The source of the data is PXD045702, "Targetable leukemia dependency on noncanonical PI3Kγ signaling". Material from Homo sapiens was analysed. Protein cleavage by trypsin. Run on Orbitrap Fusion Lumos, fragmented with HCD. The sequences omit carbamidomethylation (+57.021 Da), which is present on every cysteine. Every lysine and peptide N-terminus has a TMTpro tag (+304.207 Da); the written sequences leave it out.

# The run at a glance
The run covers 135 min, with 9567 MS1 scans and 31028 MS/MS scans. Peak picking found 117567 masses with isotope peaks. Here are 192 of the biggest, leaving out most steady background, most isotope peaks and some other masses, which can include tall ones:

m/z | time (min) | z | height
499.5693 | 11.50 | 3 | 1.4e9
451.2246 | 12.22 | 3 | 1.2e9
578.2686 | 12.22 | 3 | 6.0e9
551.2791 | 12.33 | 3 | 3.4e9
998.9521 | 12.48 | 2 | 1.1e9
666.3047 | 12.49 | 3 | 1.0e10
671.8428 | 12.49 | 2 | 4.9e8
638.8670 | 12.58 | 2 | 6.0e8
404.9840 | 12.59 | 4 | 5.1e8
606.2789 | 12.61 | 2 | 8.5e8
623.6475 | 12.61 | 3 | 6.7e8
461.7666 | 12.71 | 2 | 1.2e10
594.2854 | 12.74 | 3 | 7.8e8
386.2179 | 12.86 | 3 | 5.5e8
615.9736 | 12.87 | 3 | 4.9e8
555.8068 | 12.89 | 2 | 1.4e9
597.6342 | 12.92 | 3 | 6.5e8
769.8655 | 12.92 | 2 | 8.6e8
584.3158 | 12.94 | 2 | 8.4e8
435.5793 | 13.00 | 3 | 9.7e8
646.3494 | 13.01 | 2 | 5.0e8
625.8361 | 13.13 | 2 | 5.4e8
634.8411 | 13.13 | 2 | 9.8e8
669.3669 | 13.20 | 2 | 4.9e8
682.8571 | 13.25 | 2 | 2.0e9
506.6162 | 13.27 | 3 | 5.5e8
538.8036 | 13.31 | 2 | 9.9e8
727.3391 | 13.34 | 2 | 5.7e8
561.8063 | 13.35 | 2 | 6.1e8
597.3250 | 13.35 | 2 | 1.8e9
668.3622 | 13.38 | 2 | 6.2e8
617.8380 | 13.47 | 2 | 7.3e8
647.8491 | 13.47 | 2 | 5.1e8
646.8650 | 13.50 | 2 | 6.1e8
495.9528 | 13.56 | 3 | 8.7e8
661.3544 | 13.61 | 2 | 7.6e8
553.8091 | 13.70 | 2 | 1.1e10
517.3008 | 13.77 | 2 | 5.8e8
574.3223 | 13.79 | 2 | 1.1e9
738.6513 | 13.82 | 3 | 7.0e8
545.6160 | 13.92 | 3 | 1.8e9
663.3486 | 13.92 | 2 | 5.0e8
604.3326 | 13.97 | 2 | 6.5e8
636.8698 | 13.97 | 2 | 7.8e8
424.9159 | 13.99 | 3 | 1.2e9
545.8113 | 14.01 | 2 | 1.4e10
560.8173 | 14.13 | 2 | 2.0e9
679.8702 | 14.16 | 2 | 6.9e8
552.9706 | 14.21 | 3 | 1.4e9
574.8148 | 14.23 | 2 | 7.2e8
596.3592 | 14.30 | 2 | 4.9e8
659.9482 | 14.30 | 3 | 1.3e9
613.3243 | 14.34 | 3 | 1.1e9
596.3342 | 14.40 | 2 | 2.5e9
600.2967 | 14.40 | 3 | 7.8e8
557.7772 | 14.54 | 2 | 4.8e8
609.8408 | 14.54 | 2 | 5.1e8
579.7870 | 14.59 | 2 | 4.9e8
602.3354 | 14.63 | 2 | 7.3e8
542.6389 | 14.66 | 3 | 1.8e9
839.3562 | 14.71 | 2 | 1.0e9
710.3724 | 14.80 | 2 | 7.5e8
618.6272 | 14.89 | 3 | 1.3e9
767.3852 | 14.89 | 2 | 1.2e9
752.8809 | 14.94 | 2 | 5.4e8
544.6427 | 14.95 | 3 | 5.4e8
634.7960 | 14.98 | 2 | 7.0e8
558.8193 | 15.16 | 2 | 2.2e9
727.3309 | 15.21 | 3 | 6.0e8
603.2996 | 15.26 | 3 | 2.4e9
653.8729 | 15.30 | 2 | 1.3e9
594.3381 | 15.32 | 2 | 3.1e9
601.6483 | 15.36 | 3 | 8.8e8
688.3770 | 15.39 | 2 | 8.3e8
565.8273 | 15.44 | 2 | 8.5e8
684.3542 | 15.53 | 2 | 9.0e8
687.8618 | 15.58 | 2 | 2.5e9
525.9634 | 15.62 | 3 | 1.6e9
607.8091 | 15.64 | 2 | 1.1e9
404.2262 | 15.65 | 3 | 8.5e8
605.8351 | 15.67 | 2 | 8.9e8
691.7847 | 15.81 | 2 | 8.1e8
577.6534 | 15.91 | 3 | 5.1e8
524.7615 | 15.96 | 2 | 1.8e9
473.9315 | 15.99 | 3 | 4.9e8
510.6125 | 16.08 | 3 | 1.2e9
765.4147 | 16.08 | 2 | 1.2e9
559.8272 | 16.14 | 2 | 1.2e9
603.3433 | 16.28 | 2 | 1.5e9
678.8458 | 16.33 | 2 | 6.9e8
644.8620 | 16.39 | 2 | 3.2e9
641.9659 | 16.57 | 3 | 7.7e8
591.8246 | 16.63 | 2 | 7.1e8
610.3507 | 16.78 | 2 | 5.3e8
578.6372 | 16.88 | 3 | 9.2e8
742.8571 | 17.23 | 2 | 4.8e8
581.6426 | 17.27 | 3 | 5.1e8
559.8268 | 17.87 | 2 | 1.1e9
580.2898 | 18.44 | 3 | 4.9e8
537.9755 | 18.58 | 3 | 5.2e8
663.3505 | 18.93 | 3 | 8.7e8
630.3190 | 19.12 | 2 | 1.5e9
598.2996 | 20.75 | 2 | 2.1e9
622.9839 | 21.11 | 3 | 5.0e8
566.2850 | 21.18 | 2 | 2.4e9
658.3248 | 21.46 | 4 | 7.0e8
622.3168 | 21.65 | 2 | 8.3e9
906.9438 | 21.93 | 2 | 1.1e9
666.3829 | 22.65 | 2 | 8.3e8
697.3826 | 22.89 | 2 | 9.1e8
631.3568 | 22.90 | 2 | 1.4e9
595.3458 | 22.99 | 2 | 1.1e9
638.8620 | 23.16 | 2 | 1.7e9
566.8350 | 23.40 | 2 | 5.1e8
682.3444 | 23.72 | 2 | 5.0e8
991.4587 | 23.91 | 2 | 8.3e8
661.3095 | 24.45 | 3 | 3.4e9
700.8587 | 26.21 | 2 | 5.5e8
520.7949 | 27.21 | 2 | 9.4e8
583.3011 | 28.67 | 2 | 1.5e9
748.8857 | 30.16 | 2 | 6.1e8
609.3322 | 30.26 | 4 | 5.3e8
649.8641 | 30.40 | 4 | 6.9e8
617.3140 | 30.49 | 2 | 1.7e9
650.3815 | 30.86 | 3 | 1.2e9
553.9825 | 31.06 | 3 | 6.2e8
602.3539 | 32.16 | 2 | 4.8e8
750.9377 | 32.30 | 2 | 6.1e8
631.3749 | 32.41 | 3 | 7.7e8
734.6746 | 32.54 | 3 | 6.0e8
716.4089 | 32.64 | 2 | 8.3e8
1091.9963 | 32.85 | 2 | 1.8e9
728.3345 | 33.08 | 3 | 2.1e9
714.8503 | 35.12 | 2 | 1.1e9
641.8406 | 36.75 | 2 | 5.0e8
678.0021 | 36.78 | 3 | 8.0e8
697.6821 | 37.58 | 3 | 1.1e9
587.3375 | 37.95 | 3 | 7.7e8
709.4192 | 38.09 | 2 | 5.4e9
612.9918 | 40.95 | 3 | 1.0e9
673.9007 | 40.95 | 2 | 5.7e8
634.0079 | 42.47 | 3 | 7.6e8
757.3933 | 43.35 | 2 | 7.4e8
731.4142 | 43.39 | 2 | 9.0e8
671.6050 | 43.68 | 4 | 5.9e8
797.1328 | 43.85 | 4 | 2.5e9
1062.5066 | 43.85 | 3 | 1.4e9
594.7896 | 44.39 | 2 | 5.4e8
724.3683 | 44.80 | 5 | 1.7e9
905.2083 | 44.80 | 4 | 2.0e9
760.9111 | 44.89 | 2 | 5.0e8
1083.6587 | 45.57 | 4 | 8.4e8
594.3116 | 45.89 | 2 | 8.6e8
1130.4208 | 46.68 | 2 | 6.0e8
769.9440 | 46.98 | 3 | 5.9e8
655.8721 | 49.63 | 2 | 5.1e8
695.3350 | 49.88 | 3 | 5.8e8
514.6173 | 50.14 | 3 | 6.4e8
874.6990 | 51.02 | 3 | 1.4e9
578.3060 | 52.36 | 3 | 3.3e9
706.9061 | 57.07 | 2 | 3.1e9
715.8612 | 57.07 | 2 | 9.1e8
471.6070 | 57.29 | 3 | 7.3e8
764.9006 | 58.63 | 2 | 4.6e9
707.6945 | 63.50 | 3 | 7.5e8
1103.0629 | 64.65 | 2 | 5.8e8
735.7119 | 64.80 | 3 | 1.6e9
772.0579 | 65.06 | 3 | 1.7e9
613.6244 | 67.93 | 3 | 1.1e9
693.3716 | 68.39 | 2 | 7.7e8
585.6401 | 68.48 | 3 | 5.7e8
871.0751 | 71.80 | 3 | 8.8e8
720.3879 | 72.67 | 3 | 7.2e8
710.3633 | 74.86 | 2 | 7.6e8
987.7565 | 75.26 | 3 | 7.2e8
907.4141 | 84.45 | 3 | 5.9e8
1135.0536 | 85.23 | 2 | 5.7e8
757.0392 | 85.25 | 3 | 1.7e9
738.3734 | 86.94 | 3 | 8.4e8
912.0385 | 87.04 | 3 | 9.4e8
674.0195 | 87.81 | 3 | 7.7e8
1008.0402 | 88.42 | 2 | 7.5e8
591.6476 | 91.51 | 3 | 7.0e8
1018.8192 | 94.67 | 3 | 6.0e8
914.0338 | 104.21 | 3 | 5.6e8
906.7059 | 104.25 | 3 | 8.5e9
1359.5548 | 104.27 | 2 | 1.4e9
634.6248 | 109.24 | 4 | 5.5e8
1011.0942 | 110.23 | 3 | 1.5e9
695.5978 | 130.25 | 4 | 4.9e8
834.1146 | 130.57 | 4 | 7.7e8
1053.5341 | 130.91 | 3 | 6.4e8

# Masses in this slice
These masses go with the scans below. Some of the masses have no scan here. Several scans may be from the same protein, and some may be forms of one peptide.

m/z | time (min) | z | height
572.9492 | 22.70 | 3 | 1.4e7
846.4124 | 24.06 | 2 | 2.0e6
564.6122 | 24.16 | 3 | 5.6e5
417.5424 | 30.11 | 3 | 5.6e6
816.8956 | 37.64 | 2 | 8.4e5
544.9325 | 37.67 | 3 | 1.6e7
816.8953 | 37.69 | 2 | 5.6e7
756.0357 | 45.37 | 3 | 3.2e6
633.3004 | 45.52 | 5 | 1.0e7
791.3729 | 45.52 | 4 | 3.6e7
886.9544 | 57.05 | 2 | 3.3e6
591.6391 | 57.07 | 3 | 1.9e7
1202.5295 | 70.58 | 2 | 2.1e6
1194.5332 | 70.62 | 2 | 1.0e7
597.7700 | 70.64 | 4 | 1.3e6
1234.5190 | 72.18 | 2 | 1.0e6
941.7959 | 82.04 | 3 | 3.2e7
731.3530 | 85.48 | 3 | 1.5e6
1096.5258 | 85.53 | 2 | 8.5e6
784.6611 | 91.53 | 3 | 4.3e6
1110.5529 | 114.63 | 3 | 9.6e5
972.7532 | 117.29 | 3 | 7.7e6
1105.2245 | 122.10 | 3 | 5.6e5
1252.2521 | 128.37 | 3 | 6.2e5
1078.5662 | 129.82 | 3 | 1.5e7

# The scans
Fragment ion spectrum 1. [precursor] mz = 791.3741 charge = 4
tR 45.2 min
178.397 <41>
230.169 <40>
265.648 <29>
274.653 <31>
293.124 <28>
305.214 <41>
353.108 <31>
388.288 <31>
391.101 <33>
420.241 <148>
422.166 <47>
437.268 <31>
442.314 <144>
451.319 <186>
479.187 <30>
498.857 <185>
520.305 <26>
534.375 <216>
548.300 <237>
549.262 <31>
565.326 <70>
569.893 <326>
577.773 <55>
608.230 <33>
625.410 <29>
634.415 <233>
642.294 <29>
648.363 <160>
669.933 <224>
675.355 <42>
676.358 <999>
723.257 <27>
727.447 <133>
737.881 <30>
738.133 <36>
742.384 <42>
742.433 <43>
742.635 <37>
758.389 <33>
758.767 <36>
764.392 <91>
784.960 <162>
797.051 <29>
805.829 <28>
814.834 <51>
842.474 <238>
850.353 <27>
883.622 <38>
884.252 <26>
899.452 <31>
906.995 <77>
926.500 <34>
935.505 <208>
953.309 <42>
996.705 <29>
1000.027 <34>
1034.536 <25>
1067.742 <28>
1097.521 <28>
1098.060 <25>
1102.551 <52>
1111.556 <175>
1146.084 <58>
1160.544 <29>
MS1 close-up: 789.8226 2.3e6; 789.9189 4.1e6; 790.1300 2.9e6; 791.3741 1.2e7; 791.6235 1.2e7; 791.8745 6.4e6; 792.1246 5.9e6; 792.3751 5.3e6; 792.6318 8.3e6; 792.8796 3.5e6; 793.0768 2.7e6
Peptide candidates: {"DQQPS[+79.9663]GS[+79.9663]EGEDDDAEAALKK": 0.99}
Fragment assignments:
305.214: cleaved tag
420.241: b_1
442.314: y_2(2+)
451.319: y_1
498.857: y_3(2+)
520.305: a_2
534.375: y_4(2+)
548.300: b_2
569.893: y_5(2+)
625.410: y_6-H2O(2+)
634.415: y_6(2+)
648.363: a_3
669.933: y_7(2+)
676.358: b_3
727.447: y_8(2+)
784.960: y_9(2+)
842.474: y_10(2+)
883.622: y_2
899.452: b_6-H3PO4
906.995: y_11(2+)
926.500: y_12-H2O(2+)
935.505: y_12(2+)
996.705: y_3
1000.027: y_13(2+)
1034.536: y_14-H3PO4(2+)
1067.742: y_4

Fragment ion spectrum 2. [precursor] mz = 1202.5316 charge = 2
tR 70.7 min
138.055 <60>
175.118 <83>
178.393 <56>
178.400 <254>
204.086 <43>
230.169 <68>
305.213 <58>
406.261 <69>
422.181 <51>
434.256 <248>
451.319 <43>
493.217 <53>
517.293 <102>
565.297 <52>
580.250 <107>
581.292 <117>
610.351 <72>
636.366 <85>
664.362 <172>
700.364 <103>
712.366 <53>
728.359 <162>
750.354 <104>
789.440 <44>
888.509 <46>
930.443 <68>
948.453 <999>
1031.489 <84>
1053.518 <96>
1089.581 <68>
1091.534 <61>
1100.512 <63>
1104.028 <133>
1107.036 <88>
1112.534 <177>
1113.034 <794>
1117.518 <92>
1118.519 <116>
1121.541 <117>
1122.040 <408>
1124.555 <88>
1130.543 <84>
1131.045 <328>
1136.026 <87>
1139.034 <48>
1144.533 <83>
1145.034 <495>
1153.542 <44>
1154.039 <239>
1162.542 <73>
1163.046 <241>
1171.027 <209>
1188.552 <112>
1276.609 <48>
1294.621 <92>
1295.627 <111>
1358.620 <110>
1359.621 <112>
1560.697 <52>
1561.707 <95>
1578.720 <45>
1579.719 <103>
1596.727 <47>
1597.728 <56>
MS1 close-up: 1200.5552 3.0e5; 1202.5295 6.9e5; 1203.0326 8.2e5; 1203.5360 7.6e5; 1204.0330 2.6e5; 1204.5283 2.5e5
Peptide candidates: {"EM[+15.9949]FPYEAST[+79.9663]PTGISASCR": 0.90, "EM[+15.9949]FPYEAS[+79.9663]TPTGISASCR": 0.10}
Fragment assignments (top candidate):
175.118: y_1
305.213: cleaved tag
406.261: a_1
422.181: y_3
434.256: b_1
493.217: y_4
517.293: b_2-CH4SO
580.250: y_5
581.292: b_2
664.362: b_3-CH4SO
700.364: a_3
728.359: b_3
750.354: y_7
930.443: y_9-H2O
948.453: y_9
1031.489: y_10-H3PO4
1053.518: b_6-CH4SO
1117.518: b_6
1118.519: y_11-H3PO4
1124.555: b_7-CH4SO
1153.542: precursor-H3PO4(2+)
1188.552: b_7
1358.620: b_9-H3PO4
1359.621: b_9-H3PO4 iso1
1578.720: y_15-H3PO4

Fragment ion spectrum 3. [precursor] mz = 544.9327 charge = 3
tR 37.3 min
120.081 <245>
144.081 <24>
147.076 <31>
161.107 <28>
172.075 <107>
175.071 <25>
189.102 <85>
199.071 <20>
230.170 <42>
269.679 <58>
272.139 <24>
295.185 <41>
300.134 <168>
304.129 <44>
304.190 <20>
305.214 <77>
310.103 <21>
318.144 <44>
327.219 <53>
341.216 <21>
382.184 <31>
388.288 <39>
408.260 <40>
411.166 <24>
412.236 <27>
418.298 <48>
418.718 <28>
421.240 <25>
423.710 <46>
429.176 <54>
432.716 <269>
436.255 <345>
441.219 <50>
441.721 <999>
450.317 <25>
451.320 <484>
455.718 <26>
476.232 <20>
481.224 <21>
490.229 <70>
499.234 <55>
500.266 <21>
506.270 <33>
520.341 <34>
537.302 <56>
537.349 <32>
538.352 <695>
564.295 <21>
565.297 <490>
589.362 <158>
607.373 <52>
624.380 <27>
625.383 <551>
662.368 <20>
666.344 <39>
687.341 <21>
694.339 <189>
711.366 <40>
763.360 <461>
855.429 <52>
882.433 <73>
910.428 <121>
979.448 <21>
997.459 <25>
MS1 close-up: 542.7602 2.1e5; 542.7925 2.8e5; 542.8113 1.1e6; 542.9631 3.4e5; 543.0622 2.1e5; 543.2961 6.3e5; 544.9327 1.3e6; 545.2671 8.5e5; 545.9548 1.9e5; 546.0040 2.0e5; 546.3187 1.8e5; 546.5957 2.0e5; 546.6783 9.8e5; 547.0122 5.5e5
Peptide candidates: {"MEES[+79.9663]FSSK": 0.99}
Fragment assignments:
120.081: imm(F)
147.076: SS-CO internal
175.071: SS internal
269.679: y_2(2+)
304.190: y_3-H2O(2+)
305.214: cleaved tag
408.260: a_1
421.240: y_5-H3PO4(2+)
436.255: b_1
451.320: y_1
520.341: y_2-H2O
537.302: a_2
538.352: y_2
565.297: b_2
607.373: y_3-H2O
625.383: y_3
666.344: a_3
694.339: b_3
763.360: b_4-H3PO4
910.428: b_5-H3PO4
997.459: b_6-H3PO4

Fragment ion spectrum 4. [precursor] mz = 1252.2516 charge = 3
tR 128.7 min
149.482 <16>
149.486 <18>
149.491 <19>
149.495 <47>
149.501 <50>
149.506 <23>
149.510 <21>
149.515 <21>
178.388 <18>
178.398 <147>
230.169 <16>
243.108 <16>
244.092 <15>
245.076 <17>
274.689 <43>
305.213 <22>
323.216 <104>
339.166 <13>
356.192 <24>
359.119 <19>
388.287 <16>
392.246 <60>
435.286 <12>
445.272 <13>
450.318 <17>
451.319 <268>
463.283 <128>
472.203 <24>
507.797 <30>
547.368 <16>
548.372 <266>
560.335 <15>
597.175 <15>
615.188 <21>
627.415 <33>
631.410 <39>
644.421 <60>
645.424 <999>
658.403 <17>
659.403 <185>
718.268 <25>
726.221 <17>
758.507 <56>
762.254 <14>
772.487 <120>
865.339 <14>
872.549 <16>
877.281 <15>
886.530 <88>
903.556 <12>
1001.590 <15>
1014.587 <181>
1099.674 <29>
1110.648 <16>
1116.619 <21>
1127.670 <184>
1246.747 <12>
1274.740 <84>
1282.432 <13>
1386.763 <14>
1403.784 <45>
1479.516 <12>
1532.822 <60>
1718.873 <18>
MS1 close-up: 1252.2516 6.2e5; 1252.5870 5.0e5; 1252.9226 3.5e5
Peptide candidates: {"SAPVLNQIFEEGES[+79.9663]DDEFDMDENLPPK as its M+1 isotope": 0.99}
Fragment assignments:
243.108: NQ internal
244.092: EN internal
245.076: DE internal
274.689: y_2(2+)
305.213: cleaved tag
323.216: y_3(2+)
356.192: LNQ internal
359.119: DEN internal
392.246: b_1
435.286: a_2
445.272: b_2-H2O
451.319: y_1
463.283: b_2
472.203: DENL internal
548.372: y_2
560.335: b_3
627.415: y_3-H2O
631.410: a_4
645.424: y_3
659.403: b_4
758.507: y_4
772.487: b_5
872.549: y_5
886.530: b_6
1001.590: y_6
1014.587: b_7
1099.674: a_8
1110.648: b_8-NH3
1116.619: y_7
1127.670: b_8
1246.747: a_9
1274.740: b_9
1386.763: b_10-NH3
1403.784: b_10
1532.822: b_11
1718.873: b_13

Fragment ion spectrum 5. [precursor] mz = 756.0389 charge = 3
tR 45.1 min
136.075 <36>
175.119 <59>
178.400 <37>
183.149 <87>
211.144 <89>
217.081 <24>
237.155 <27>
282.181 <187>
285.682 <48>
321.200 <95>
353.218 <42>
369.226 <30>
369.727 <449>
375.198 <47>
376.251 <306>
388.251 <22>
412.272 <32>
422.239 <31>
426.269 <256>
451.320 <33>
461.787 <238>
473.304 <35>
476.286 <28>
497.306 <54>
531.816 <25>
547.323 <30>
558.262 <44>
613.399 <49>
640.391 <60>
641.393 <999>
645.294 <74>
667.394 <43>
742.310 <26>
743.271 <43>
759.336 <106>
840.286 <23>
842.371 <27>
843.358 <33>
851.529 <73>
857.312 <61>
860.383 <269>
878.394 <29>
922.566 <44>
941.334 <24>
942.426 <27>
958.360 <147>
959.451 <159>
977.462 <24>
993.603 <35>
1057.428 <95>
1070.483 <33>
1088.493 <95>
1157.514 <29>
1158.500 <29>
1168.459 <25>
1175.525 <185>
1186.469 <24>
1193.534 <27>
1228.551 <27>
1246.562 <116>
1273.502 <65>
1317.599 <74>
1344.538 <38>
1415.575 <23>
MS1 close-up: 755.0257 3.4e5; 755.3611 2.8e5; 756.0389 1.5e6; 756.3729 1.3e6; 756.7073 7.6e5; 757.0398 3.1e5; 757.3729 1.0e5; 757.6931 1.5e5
Peptide candidates: {"APPAPLAASEVTNSNS[+79.9663]AER": 0.95}
Fragment assignments:
175.119: y_1
183.149: PL-CO internal
211.144: PL internal
217.081: SE internal
282.181: APL internal
353.218: APLA internal
375.198: y_3
376.251: b_1
473.304: b_2
476.286: PPAPL internal
547.323: PPAPLA internal
558.262: y_5-H3PO4
613.399: a_4
641.393: b_4
645.294: y_6-H3PO4
743.271: y_6
759.336: y_7-H3PO4
840.286: y_7-NH3
851.529: b_6
857.312: y_7
860.383: y_8-H3PO4
922.566: b_7
941.334: y_8-NH3
958.360: y_8
959.451: y_9-H3PO4
993.603: b_8
1057.428: y_9
1088.493: y_10-H3PO4
1168.459: y_10-H2O
1175.525: y_11-H3PO4
1186.469: y_10
1246.562: y_12-H3PO4
1273.502: y_11
1317.599: y_13-H3PO4
1344.538: y_12
1415.575: y_13

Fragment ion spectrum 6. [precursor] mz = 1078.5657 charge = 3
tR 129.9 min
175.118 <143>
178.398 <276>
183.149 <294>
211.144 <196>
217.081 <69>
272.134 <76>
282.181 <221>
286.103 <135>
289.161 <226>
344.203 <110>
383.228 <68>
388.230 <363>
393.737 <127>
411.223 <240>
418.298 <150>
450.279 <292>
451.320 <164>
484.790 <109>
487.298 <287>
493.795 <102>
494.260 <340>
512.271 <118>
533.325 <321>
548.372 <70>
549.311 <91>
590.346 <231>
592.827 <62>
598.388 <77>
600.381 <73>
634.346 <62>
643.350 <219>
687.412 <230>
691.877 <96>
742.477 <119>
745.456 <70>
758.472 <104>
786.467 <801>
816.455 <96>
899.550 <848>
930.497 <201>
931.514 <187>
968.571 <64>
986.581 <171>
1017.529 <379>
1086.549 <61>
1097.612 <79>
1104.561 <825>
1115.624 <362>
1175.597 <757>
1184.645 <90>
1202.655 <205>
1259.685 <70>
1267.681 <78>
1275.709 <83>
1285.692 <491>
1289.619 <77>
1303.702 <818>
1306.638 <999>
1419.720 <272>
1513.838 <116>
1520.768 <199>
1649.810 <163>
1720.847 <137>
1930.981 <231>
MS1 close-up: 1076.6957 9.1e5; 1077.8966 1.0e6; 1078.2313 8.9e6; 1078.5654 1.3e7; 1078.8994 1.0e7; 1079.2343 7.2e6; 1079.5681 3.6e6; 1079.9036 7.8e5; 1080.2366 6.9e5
Peptide candidates: {"IDGPVISESTPIAETIMASSNESLVVNR": 0.99}
Fragment assignments:
175.118: y_1
183.149: PI-CO internal
211.144: PI internal
217.081: SE internal
272.134: y_2-NH3
282.181: PIA internal
289.161: y_2
383.228: TPIA internal
388.230: y_3
411.223: PIAE internal
418.298: b_1
487.298: y_4
512.271: PIAET internal
533.325: b_2
590.346: b_3
600.381: y_5
758.472: a_5
786.467: b_5
816.455: y_7
899.550: b_6
930.497: y_8
968.571: b_7-H2O
986.581: b_7
1017.529: y_9
1086.549: y_10-H2O
1097.612: b_8-H2O
1104.561: y_10
1115.624: b_8
1175.597: y_11
1184.645: b_9-H2O
1202.655: b_9
1275.709: a_10
1285.692: b_10-H2O
1289.619: y_12-NH3
1303.702: b_10
1306.638: y_12
1419.720: y_13
1513.838: b_12
1520.768: y_14
1649.810: y_15
1720.847: y_16
1930.981: y_18

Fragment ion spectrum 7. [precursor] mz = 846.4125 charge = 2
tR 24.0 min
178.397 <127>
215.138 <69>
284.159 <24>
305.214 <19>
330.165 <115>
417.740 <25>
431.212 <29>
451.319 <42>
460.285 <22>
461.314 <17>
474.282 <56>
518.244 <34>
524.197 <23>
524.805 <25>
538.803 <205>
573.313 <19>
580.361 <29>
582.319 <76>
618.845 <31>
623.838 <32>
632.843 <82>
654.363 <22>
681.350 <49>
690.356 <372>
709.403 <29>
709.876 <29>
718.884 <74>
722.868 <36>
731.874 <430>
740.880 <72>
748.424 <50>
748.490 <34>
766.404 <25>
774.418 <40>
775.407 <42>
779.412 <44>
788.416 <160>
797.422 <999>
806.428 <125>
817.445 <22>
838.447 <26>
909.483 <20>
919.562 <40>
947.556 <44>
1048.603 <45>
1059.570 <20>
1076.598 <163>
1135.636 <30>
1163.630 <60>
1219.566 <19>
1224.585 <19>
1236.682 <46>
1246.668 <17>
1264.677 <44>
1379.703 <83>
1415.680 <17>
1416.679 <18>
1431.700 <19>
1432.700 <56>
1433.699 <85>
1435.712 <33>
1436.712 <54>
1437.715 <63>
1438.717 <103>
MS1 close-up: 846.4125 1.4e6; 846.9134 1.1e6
Peptide candidates: {"RGNTTLESTDT[+79.9663]L": 0.99}
Fragment assignments:
215.138: y_2-H3PO4
305.214: cleaved tag
330.165: y_3-H3PO4
431.212: y_4-H3PO4
461.314: b_1
474.282: b_6(2+)
518.244: y_5-H3PO4
538.803: b_7(2+)
573.313: b_8-H2O(2+)
582.319: b_8(2+)
623.838: b_9-H2O(2+)
632.843: b_9(2+)
681.350: b_10-H2O(2+)
690.356: b_10(2+)
731.874: b_11-H3PO4(2+)
797.422: precursor-H3PO4(2+)
817.445: b_5-NH3
919.562: a_6
947.556: b_6
1048.603: a_7
1059.570: b_7-NH3
1076.598: b_7
1135.636: a_8
1163.630: b_8
1236.682: a_9
1246.668: b_9-H2O
1264.677: b_9
1379.703: b_10

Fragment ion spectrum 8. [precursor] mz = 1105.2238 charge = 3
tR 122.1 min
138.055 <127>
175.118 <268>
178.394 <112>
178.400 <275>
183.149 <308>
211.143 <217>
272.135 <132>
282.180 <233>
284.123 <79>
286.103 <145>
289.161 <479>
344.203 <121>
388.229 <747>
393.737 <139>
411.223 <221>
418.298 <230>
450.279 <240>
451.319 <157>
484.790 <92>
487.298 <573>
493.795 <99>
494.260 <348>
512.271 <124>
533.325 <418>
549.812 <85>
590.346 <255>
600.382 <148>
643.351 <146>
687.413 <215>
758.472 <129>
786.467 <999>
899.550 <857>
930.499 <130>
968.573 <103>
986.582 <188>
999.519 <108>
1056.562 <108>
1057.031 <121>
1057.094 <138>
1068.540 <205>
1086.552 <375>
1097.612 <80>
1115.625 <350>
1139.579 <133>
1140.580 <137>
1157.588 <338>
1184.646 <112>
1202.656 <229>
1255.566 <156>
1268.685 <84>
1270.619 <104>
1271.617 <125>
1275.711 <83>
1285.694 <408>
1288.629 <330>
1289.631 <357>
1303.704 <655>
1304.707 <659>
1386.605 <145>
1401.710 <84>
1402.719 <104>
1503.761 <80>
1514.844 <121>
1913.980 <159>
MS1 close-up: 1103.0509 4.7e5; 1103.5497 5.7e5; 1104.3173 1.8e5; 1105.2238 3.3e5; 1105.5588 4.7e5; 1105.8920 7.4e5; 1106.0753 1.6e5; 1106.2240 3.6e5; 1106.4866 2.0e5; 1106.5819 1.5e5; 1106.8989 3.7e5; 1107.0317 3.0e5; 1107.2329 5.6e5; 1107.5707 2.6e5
Against scan 6, the neutral mass is about 79.97 Da heavier. The peaks in common include that scan's b_9, b_10, y_1, y_2, y_3, y_4, y_5 and y_8. Shifted by that mass: that scan's y_11 to 1255.566, y_12 to 1386.605.
Peptide candidates: {"IDGPVISESTPIAETIMASS[+79.9663]NESLVVNR": 0.95}
Fragment assignments:
175.118: y_1
183.149: PI-CO internal
211.143: PI internal
272.135: y_2-NH3
282.180: PIA internal
289.161: y_2
388.229: y_3
411.223: PIAE internal
418.298: b_1
487.298: y_4
512.271: PIAET internal
533.325: b_2
590.346: b_3
600.382: y_5
758.472: a_5
786.467: b_5
899.550: b_6
930.499: y_8
968.573: b_7-H2O
986.582: b_7
999.519: y_9-H3PO4
1086.552: y_10-H3PO4
1097.612: b_8-H2O
1115.625: b_8
1157.588: y_11-H3PO4
1184.646: b_9-H2O
1202.656: b_9
1255.566: y_11
1275.711: a_10
1285.694: b_10-H2O
1288.629: y_12-H3PO4
1289.631: y_12-H3PO4 iso1
1303.704: b_10
1304.707: b_10 iso1
1386.605: y_12
1401.710: y_13-H3PO4
1402.719: y_13-H3PO4 iso1

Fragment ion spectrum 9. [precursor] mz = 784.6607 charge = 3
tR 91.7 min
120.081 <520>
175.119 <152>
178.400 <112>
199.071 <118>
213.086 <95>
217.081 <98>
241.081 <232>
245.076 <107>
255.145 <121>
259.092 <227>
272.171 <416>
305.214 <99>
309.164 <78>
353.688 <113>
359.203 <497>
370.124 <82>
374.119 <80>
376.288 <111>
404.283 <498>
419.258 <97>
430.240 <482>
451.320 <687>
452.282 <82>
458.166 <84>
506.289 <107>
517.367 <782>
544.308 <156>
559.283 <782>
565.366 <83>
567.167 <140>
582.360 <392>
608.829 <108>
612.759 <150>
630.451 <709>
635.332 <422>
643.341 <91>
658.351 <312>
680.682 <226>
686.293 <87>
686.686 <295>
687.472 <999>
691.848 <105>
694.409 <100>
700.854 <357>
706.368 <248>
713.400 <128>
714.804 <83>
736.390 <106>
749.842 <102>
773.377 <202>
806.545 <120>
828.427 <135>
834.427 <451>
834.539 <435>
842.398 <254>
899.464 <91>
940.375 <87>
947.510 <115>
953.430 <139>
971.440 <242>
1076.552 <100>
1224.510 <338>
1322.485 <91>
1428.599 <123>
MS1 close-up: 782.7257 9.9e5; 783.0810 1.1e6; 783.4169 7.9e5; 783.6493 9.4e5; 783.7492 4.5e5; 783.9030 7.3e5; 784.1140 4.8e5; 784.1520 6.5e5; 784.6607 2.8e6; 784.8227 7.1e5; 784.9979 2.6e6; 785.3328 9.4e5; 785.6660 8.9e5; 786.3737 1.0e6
Peptide candidates: {"VLLGFS[+79.9663]S[+79.9663]DES[+79.9663]DVEASPR": 0.98}
Fragment assignments:
120.081: imm(F)
175.119: y_1
217.081: DE-CO internal
245.076: DE internal
255.145: y_2-NH3
272.171: y_2
305.214: cleaved tag
359.203: y_3
376.288: a_1
404.283: b_1
430.240: y_4
517.367: b_2
559.283: y_5
630.451: b_3
658.351: y_6
687.472: b_4
773.377: y_7
806.545: a_5
834.539: b_5
842.398: y_8-H3PO4
940.375: y_8
971.440: y_9-H3PO4

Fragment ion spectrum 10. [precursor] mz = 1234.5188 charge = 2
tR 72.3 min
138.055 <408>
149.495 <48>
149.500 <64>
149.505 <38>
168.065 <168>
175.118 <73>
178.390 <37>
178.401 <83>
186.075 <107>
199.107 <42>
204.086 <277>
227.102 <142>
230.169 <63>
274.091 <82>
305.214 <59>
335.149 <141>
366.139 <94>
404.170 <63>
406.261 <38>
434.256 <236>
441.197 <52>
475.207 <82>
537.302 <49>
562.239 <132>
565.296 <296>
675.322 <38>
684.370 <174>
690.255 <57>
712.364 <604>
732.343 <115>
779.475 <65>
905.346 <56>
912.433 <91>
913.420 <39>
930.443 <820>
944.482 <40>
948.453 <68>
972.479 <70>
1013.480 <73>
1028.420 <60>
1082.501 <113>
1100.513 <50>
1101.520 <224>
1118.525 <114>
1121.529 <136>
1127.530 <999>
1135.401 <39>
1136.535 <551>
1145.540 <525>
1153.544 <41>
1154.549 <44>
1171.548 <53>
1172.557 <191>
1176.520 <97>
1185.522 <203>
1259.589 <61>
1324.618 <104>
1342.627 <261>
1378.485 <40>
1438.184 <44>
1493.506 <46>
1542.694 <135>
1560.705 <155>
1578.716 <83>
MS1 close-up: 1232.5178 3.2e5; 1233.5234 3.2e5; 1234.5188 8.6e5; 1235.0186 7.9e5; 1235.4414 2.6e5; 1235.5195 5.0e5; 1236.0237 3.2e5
Peptide candidates: {"EMFPYEAST[+79.9663]PTGISAS[+79.9663]CR": 0.95}
Fragment assignments:
175.118: y_1
199.107: PT internal
305.214: cleaved tag
335.149: y_2
404.170: y_3-H3PO4
406.261: a_1
434.256: b_1
475.207: y_4-H3PO4
537.302: a_2
562.239: y_5-H3PO4
565.296: b_2
675.322: y_6-H3PO4
684.370: a_3
712.364: b_3
732.343: y_7-H3PO4
930.443: y_9-H3PO4
944.482: a_5
972.479: b_5
1028.420: y_9
1101.520: b_6
1154.549: b_7-H2O
1172.557: b_7
1185.522: precursor-H3PO4(2+)
1259.589: b_8
1342.627: b_9-H3PO4

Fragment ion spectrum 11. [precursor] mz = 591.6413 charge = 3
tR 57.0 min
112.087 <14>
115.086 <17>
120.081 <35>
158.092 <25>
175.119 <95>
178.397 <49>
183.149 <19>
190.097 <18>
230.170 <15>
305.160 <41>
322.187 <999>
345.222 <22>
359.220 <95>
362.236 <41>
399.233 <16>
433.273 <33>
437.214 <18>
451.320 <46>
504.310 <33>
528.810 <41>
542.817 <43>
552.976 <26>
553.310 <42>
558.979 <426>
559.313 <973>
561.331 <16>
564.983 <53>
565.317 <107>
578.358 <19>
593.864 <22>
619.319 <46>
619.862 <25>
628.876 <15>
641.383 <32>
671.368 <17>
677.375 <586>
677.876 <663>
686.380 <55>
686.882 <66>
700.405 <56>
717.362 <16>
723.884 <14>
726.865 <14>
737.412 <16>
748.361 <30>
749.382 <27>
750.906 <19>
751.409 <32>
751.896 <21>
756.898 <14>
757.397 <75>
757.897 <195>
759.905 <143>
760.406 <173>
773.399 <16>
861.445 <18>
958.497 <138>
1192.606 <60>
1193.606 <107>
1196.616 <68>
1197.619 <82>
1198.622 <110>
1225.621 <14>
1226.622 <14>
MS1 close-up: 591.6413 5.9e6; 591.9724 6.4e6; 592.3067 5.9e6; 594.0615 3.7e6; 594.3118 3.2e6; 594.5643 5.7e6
Peptide candidates: {"GAAGRPLELS[+79.9663]DFR": 0.99}
Fragment assignments:
112.087: imm(R-NH3)
120.081: imm(F)
158.092: y_1-NH3
175.119: y_1
305.160: y_2-NH3
322.187: y_2
359.220: b_5(2+)
362.236: b_1
399.233: b_6-NH3(2+)
433.273: b_2
437.214: y_3
504.310: b_3
528.810: b_8(2+)
558.979: precursor-H3PO4(3+)
561.331: b_4
619.319: y_5-H3PO4
619.862: b_10-H3PO4(2+)
677.375: b_11-H3PO4(2+)
677.876: b_11-H3PO4(2+) iso1
700.405: b_5-NH3
717.362: b_11-H2O(2+)
748.361: y_6-H3PO4
750.906: b_12-H3PO4(2+)
751.409: b_12-H3PO4(2+) iso1
861.445: y_7-H3PO4
958.497: y_8-H3PO4

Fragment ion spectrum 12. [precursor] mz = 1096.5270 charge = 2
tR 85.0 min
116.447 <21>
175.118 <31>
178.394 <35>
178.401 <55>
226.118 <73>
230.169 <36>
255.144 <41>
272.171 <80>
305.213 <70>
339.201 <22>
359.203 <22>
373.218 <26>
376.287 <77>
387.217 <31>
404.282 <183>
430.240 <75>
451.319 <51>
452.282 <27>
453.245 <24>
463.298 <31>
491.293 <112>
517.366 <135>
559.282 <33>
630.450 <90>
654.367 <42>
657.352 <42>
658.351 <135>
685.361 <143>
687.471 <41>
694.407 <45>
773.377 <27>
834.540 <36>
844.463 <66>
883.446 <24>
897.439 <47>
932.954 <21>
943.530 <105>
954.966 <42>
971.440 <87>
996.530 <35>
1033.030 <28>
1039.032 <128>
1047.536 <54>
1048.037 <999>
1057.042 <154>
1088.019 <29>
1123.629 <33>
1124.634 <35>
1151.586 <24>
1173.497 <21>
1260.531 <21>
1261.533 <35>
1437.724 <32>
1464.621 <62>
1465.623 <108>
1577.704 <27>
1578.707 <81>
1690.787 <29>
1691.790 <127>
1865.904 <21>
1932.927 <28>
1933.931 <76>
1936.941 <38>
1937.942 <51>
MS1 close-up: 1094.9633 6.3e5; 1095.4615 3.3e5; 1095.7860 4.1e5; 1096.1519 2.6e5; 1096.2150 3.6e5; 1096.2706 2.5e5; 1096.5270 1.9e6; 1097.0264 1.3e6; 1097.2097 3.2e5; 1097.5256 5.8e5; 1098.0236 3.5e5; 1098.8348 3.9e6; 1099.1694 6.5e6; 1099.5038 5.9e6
Compared with scan 9, the neutral mass is about 159.92 Da lighter. The peaks in common include scan 9's b_5, y_1, y_2, y_3, y_4, y_5, y_6 and y_7.
Peptide candidates: {"VLLGFSSDES[+79.9663]DVEASPR": 0.95}
Fragment assignments:
175.118: y_1
255.144: y_2-NH3
272.171: y_2
305.213: cleaved tag
359.203: y_3
376.287: a_1
404.282: b_1
430.240: y_4
517.366: b_2
559.282: y_5
630.450: b_3
658.351: y_6
687.471: b_4
773.377: y_7
834.540: b_5
971.440: y_9-H3PO4
1047.536: precursor-H3PO4(2+)
1088.019: precursor-NH3(2+)
1123.629: b_8
1124.634: b_8 iso1
1173.497: y_11-H3PO4
1260.531: y_12-H3PO4
1464.621: y_14-H3PO4
1465.623: y_14-H3PO4 iso1
1577.704: y_15-H3PO4
1690.787: y_16-H3PO4

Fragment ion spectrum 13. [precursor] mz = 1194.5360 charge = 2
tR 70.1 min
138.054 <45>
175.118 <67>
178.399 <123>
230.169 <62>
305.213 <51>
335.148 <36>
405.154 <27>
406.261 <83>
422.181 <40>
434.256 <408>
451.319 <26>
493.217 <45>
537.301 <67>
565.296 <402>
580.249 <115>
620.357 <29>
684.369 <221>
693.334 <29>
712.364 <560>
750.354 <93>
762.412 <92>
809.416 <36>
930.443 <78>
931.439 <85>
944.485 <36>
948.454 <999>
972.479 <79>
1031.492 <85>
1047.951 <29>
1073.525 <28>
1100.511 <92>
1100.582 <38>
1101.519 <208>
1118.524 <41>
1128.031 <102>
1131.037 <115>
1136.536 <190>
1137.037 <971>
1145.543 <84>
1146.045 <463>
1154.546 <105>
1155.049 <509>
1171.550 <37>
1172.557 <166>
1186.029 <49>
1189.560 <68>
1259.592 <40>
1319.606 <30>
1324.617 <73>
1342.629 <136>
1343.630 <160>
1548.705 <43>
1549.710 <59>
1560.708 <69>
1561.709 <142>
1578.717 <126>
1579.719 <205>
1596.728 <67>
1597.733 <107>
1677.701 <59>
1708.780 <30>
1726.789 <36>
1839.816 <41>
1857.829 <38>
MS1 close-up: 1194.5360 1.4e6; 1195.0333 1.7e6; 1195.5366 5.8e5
Against scan 10, the neutral mass is about 79.97 Da lighter. Recurring here: scan 10's b_2, b_3, b_5, b_6, b_7, b_8, y_1 and y_2. Moved by the same mass: that scan's y_9 to 948.454.
Peptide candidates: {"EMFPYEAST[+79.9663]PTGISASCR": 0.99}
Fragment assignments:
175.118: y_1
305.213: cleaved tag
335.148: y_2
405.154: y_3-NH3
406.261: a_1
422.181: y_3
434.256: b_1
493.217: y_4
537.301: a_2
565.296: b_2
580.249: y_5
684.369: a_3
693.334: y_6
712.364: b_3
750.354: y_7
809.416: b_4
930.443: y_9-H2O
931.439: y_9-H2O iso1
944.485: a_5
948.454: y_9
972.479: b_5
1031.492: y_10-H3PO4
1073.525: a_6
1101.519: b_6
1118.524: y_11-H3PO4
1145.543: precursor-H3PO4(2+)
1154.546: b_7-H2O
1172.557: b_7
1189.560: y_12-H3PO4
1259.592: b_8
1342.629: b_9-H3PO4
1343.630: b_9-H3PO4 iso1
1578.717: y_15-H3PO4
1579.719: y_15-H3PO4 iso1
1677.701: b_12-H2O

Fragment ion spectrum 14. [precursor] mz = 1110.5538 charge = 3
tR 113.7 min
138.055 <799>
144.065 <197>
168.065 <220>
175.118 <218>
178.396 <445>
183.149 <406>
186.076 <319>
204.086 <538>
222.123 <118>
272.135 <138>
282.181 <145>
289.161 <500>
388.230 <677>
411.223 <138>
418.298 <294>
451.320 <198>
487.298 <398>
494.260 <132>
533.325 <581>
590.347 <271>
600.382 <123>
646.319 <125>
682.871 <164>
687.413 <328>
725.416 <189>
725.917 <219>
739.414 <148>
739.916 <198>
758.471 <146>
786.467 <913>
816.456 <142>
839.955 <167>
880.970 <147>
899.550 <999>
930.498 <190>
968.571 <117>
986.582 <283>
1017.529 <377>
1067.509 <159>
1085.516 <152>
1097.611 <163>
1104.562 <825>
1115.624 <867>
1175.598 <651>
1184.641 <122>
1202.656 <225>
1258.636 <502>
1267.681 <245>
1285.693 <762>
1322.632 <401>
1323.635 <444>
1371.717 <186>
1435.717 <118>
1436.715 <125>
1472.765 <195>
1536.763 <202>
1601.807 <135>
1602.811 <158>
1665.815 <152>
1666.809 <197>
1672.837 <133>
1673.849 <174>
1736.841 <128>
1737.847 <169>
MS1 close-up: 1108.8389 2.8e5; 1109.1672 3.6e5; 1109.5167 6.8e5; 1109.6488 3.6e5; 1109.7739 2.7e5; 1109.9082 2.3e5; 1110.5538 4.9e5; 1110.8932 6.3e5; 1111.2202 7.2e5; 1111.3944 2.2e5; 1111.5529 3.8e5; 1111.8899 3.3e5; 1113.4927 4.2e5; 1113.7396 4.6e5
Against scan 8, the neutral mass is about 15.99 Da heavier. Recurring here: that scan's b_8, b_9, y_1, y_2, y_3, y_4, y_5 and y_8.
Peptide candidates: {"IDGPVISEST[+79.9663]PIAETIM[+15.9949]ASSNESLVVNR": 0.95, "IDGPVISES[+79.9663]TPIAETIM[+15.9949]ASSNESLVVNR": 0.05}
Fragment assignments (top candidate):
175.118: y_1
272.135: y_2-NH3
282.181: PIA internal
289.161: y_2
388.230: y_3
411.223: PIAE internal
418.298: b_1
487.298: y_4
533.325: b_2
590.347: b_3
600.382: y_5
758.471: a_5
786.467: b_5
816.456: y_7
899.550: b_6
930.498: y_8
968.571: b_7-H2O
986.582: b_7
1017.529: y_9
1097.611: b_8-H2O
1104.562: y_10
1115.624: b_8
1175.598: y_11
1184.641: b_9-H2O
1202.656: b_9
1258.636: y_12-CH4SO
1285.693: b_10-H3PO4
1322.632: y_12
1323.635: y_12 iso1
1371.717: y_13-CH4SO
1435.717: y_13
1436.715: y_13 iso1
1472.765: y_14-CH4SO
1536.763: y_14
1601.807: y_15-CH4SO
1602.811: y_15-CH4SO iso1
1665.815: y_15
1666.809: y_15 iso1
1672.837: y_16-CH4SO
1673.849: y_16-CH4SO iso1
1736.841: y_16
1737.847: y_16 iso1

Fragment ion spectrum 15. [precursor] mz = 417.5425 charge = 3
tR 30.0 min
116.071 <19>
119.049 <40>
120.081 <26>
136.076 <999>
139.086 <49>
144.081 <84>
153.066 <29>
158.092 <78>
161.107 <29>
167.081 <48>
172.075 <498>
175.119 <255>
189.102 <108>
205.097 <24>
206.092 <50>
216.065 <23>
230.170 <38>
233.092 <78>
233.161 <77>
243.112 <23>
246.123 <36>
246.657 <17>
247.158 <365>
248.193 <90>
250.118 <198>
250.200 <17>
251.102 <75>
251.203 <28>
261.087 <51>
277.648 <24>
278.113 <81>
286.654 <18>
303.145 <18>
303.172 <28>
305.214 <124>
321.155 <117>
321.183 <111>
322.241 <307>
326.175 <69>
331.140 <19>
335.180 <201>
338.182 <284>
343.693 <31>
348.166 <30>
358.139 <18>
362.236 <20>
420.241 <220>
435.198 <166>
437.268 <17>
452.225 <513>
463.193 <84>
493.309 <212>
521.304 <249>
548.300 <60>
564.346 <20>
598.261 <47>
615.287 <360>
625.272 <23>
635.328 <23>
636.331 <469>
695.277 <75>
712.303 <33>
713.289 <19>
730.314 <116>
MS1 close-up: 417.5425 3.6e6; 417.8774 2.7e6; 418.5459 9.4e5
Peptide candidates: {"S[-18.0106]FDYNYR": 0.90}
Fragment assignments:
120.081: imm(F)
136.076: imm(Y)
158.092: y_1-NH3
175.119: y_1
250.118: YN-CO internal
278.113: YN internal
305.214: cleaved tag
321.155: y_2-NH3
338.182: y_2
435.198: y_3-NH3
452.225: y_3
493.309: a_2
521.304: b_2
598.261: y_4-NH3
615.287: y_4
636.331: b_3
712.303: y_5-H2O
713.289: y_5-NH3
730.314: y_5

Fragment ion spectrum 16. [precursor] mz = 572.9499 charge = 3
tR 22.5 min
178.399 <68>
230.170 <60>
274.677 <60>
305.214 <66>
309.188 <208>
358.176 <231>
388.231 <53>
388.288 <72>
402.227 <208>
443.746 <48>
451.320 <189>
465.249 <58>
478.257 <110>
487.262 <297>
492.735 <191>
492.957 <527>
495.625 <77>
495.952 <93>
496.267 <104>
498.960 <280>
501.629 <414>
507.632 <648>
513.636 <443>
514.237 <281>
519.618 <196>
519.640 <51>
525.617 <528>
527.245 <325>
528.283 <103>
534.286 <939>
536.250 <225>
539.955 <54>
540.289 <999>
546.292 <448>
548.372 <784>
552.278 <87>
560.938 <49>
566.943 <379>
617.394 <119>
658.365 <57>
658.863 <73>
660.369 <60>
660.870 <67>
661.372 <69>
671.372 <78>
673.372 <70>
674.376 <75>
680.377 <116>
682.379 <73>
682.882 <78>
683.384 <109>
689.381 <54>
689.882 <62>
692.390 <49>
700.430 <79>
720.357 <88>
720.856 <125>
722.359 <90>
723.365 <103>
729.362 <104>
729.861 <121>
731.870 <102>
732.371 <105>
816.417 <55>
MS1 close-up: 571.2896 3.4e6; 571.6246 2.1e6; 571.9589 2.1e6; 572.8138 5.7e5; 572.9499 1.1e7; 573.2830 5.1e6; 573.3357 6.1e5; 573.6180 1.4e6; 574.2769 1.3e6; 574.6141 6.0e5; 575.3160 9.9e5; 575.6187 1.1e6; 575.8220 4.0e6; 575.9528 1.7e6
Peptide candidates: {"SRS[+79.9663]WTS[+79.9663]PK": 0.55, "SRS[+79.9663]WT[+79.9663]SPK": 0.35, "S[+79.9663]RSWTS[+79.9663]PK": 0.05}
Fragment assignments (top candidate):
274.677: b_2(2+)
305.214: cleaved tag
309.188: b_3-H3PO4(2+)
358.176: b_3(2+)
402.227: b_4-H3PO4(2+)
451.320: y_1
492.735: b_5-H2O(2+)
536.250: b_6-H3PO4(2+)
540.289: precursor-H3PO4(3+)
548.372: y_2
566.943: precursor-H2O(3+)
617.394: y_3-H3PO4
816.417: y_4

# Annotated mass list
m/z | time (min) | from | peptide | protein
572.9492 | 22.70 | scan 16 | SRS[+79.9663]WTS[+79.9663]PK (site uncertain) | SRSF10
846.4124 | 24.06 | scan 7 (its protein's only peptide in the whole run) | RGNTTLESTDT[+79.9663]L | P2RY14 (rests on one peptide)
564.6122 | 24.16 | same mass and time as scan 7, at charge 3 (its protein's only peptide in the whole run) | RGNTTLESTDT[+79.9663]L | P2RY14 (rests on one peptide)
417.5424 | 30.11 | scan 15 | S[-18.0106]FDYNYR | SRSF10
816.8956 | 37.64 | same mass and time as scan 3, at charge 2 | MEES[+79.9663]FSSK | TMPO
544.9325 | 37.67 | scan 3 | MEES[+79.9663]FSSK | TMPO
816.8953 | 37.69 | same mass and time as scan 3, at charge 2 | MEES[+79.9663]FSSK | TMPO
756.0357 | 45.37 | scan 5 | APPAPLAASEVTNSNS[+79.9663]AER | LEMD3
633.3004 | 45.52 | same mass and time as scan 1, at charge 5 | DQQPS[+79.9663]GS[+79.9663]EGEDDDAEAALKK | THUMPD1
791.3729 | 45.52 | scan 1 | DQQPS[+79.9663]GS[+79.9663]EGEDDDAEAALKK | THUMPD1
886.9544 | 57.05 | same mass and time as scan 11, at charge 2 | GAAGRPLELS[+79.9663]DFR | TMPO
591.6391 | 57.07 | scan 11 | GAAGRPLELS[+79.9663]DFR | TMPO
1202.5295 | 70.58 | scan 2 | EM[+15.9949]FPYEAST[+79.9663]PTGISASCR (site uncertain) | TMPO
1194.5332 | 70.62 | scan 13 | EMFPYEAST[+79.9663]PTGISASCR | TMPO
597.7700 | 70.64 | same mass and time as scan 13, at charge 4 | EMFPYEAST[+79.9663]PTGISASCR | TMPO
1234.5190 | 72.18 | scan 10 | EMFPYEAST[+79.9663]PTGISAS[+79.9663]CR | TMPO
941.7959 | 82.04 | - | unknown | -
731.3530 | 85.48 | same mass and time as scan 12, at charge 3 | VLLGFSSDES[+79.9663]DVEASPR | LEMD3
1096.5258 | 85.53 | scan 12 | VLLGFSSDES[+79.9663]DVEASPR | LEMD3
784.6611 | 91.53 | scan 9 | VLLGFS[+79.9663]S[+79.9663]DES[+79.9663]DVEASPR | LEMD3
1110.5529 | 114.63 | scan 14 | IDGPVISEST[+79.9663]PIAETIM[+15.9949]ASSNESLVVNR (site uncertain) | TMPO
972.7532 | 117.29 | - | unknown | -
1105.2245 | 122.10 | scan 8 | IDGPVISESTPIAETIMASS[+79.9663]NESLVVNR | TMPO
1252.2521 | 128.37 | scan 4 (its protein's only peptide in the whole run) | SAPVLNQIFEEGES[+79.9663]DDEFDMDENLPPK as its M+1 isotope | SNRK (rests on one peptide)
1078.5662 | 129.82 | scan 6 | IDGPVISESTPIAETIMASSNESLVVNR | TMPO

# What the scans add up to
- Scans 2, 3, 6, 8, 10, 11, 13 and 14: 4 peptides of Lamina-associated polypeptide 2, isoforms beta/gamma (TMPO, P42167). These scans cover residues 270-297, 347-364 and 369-389 of its 454 residues.
- Scans 5, 9 and 12: 2 peptides of Inner nuclear membrane protein Man1 (LEMD3, Q9Y2U8). These scans cover residues 135-151 and 172-190 of its 911 residues.
- Scans 15 and 16: 2 peptides of Serine/arginine-rich splicing factor 10 (SRSF10, O75494). These scans cover residues 133-139 and 251-258 of its 262 residues.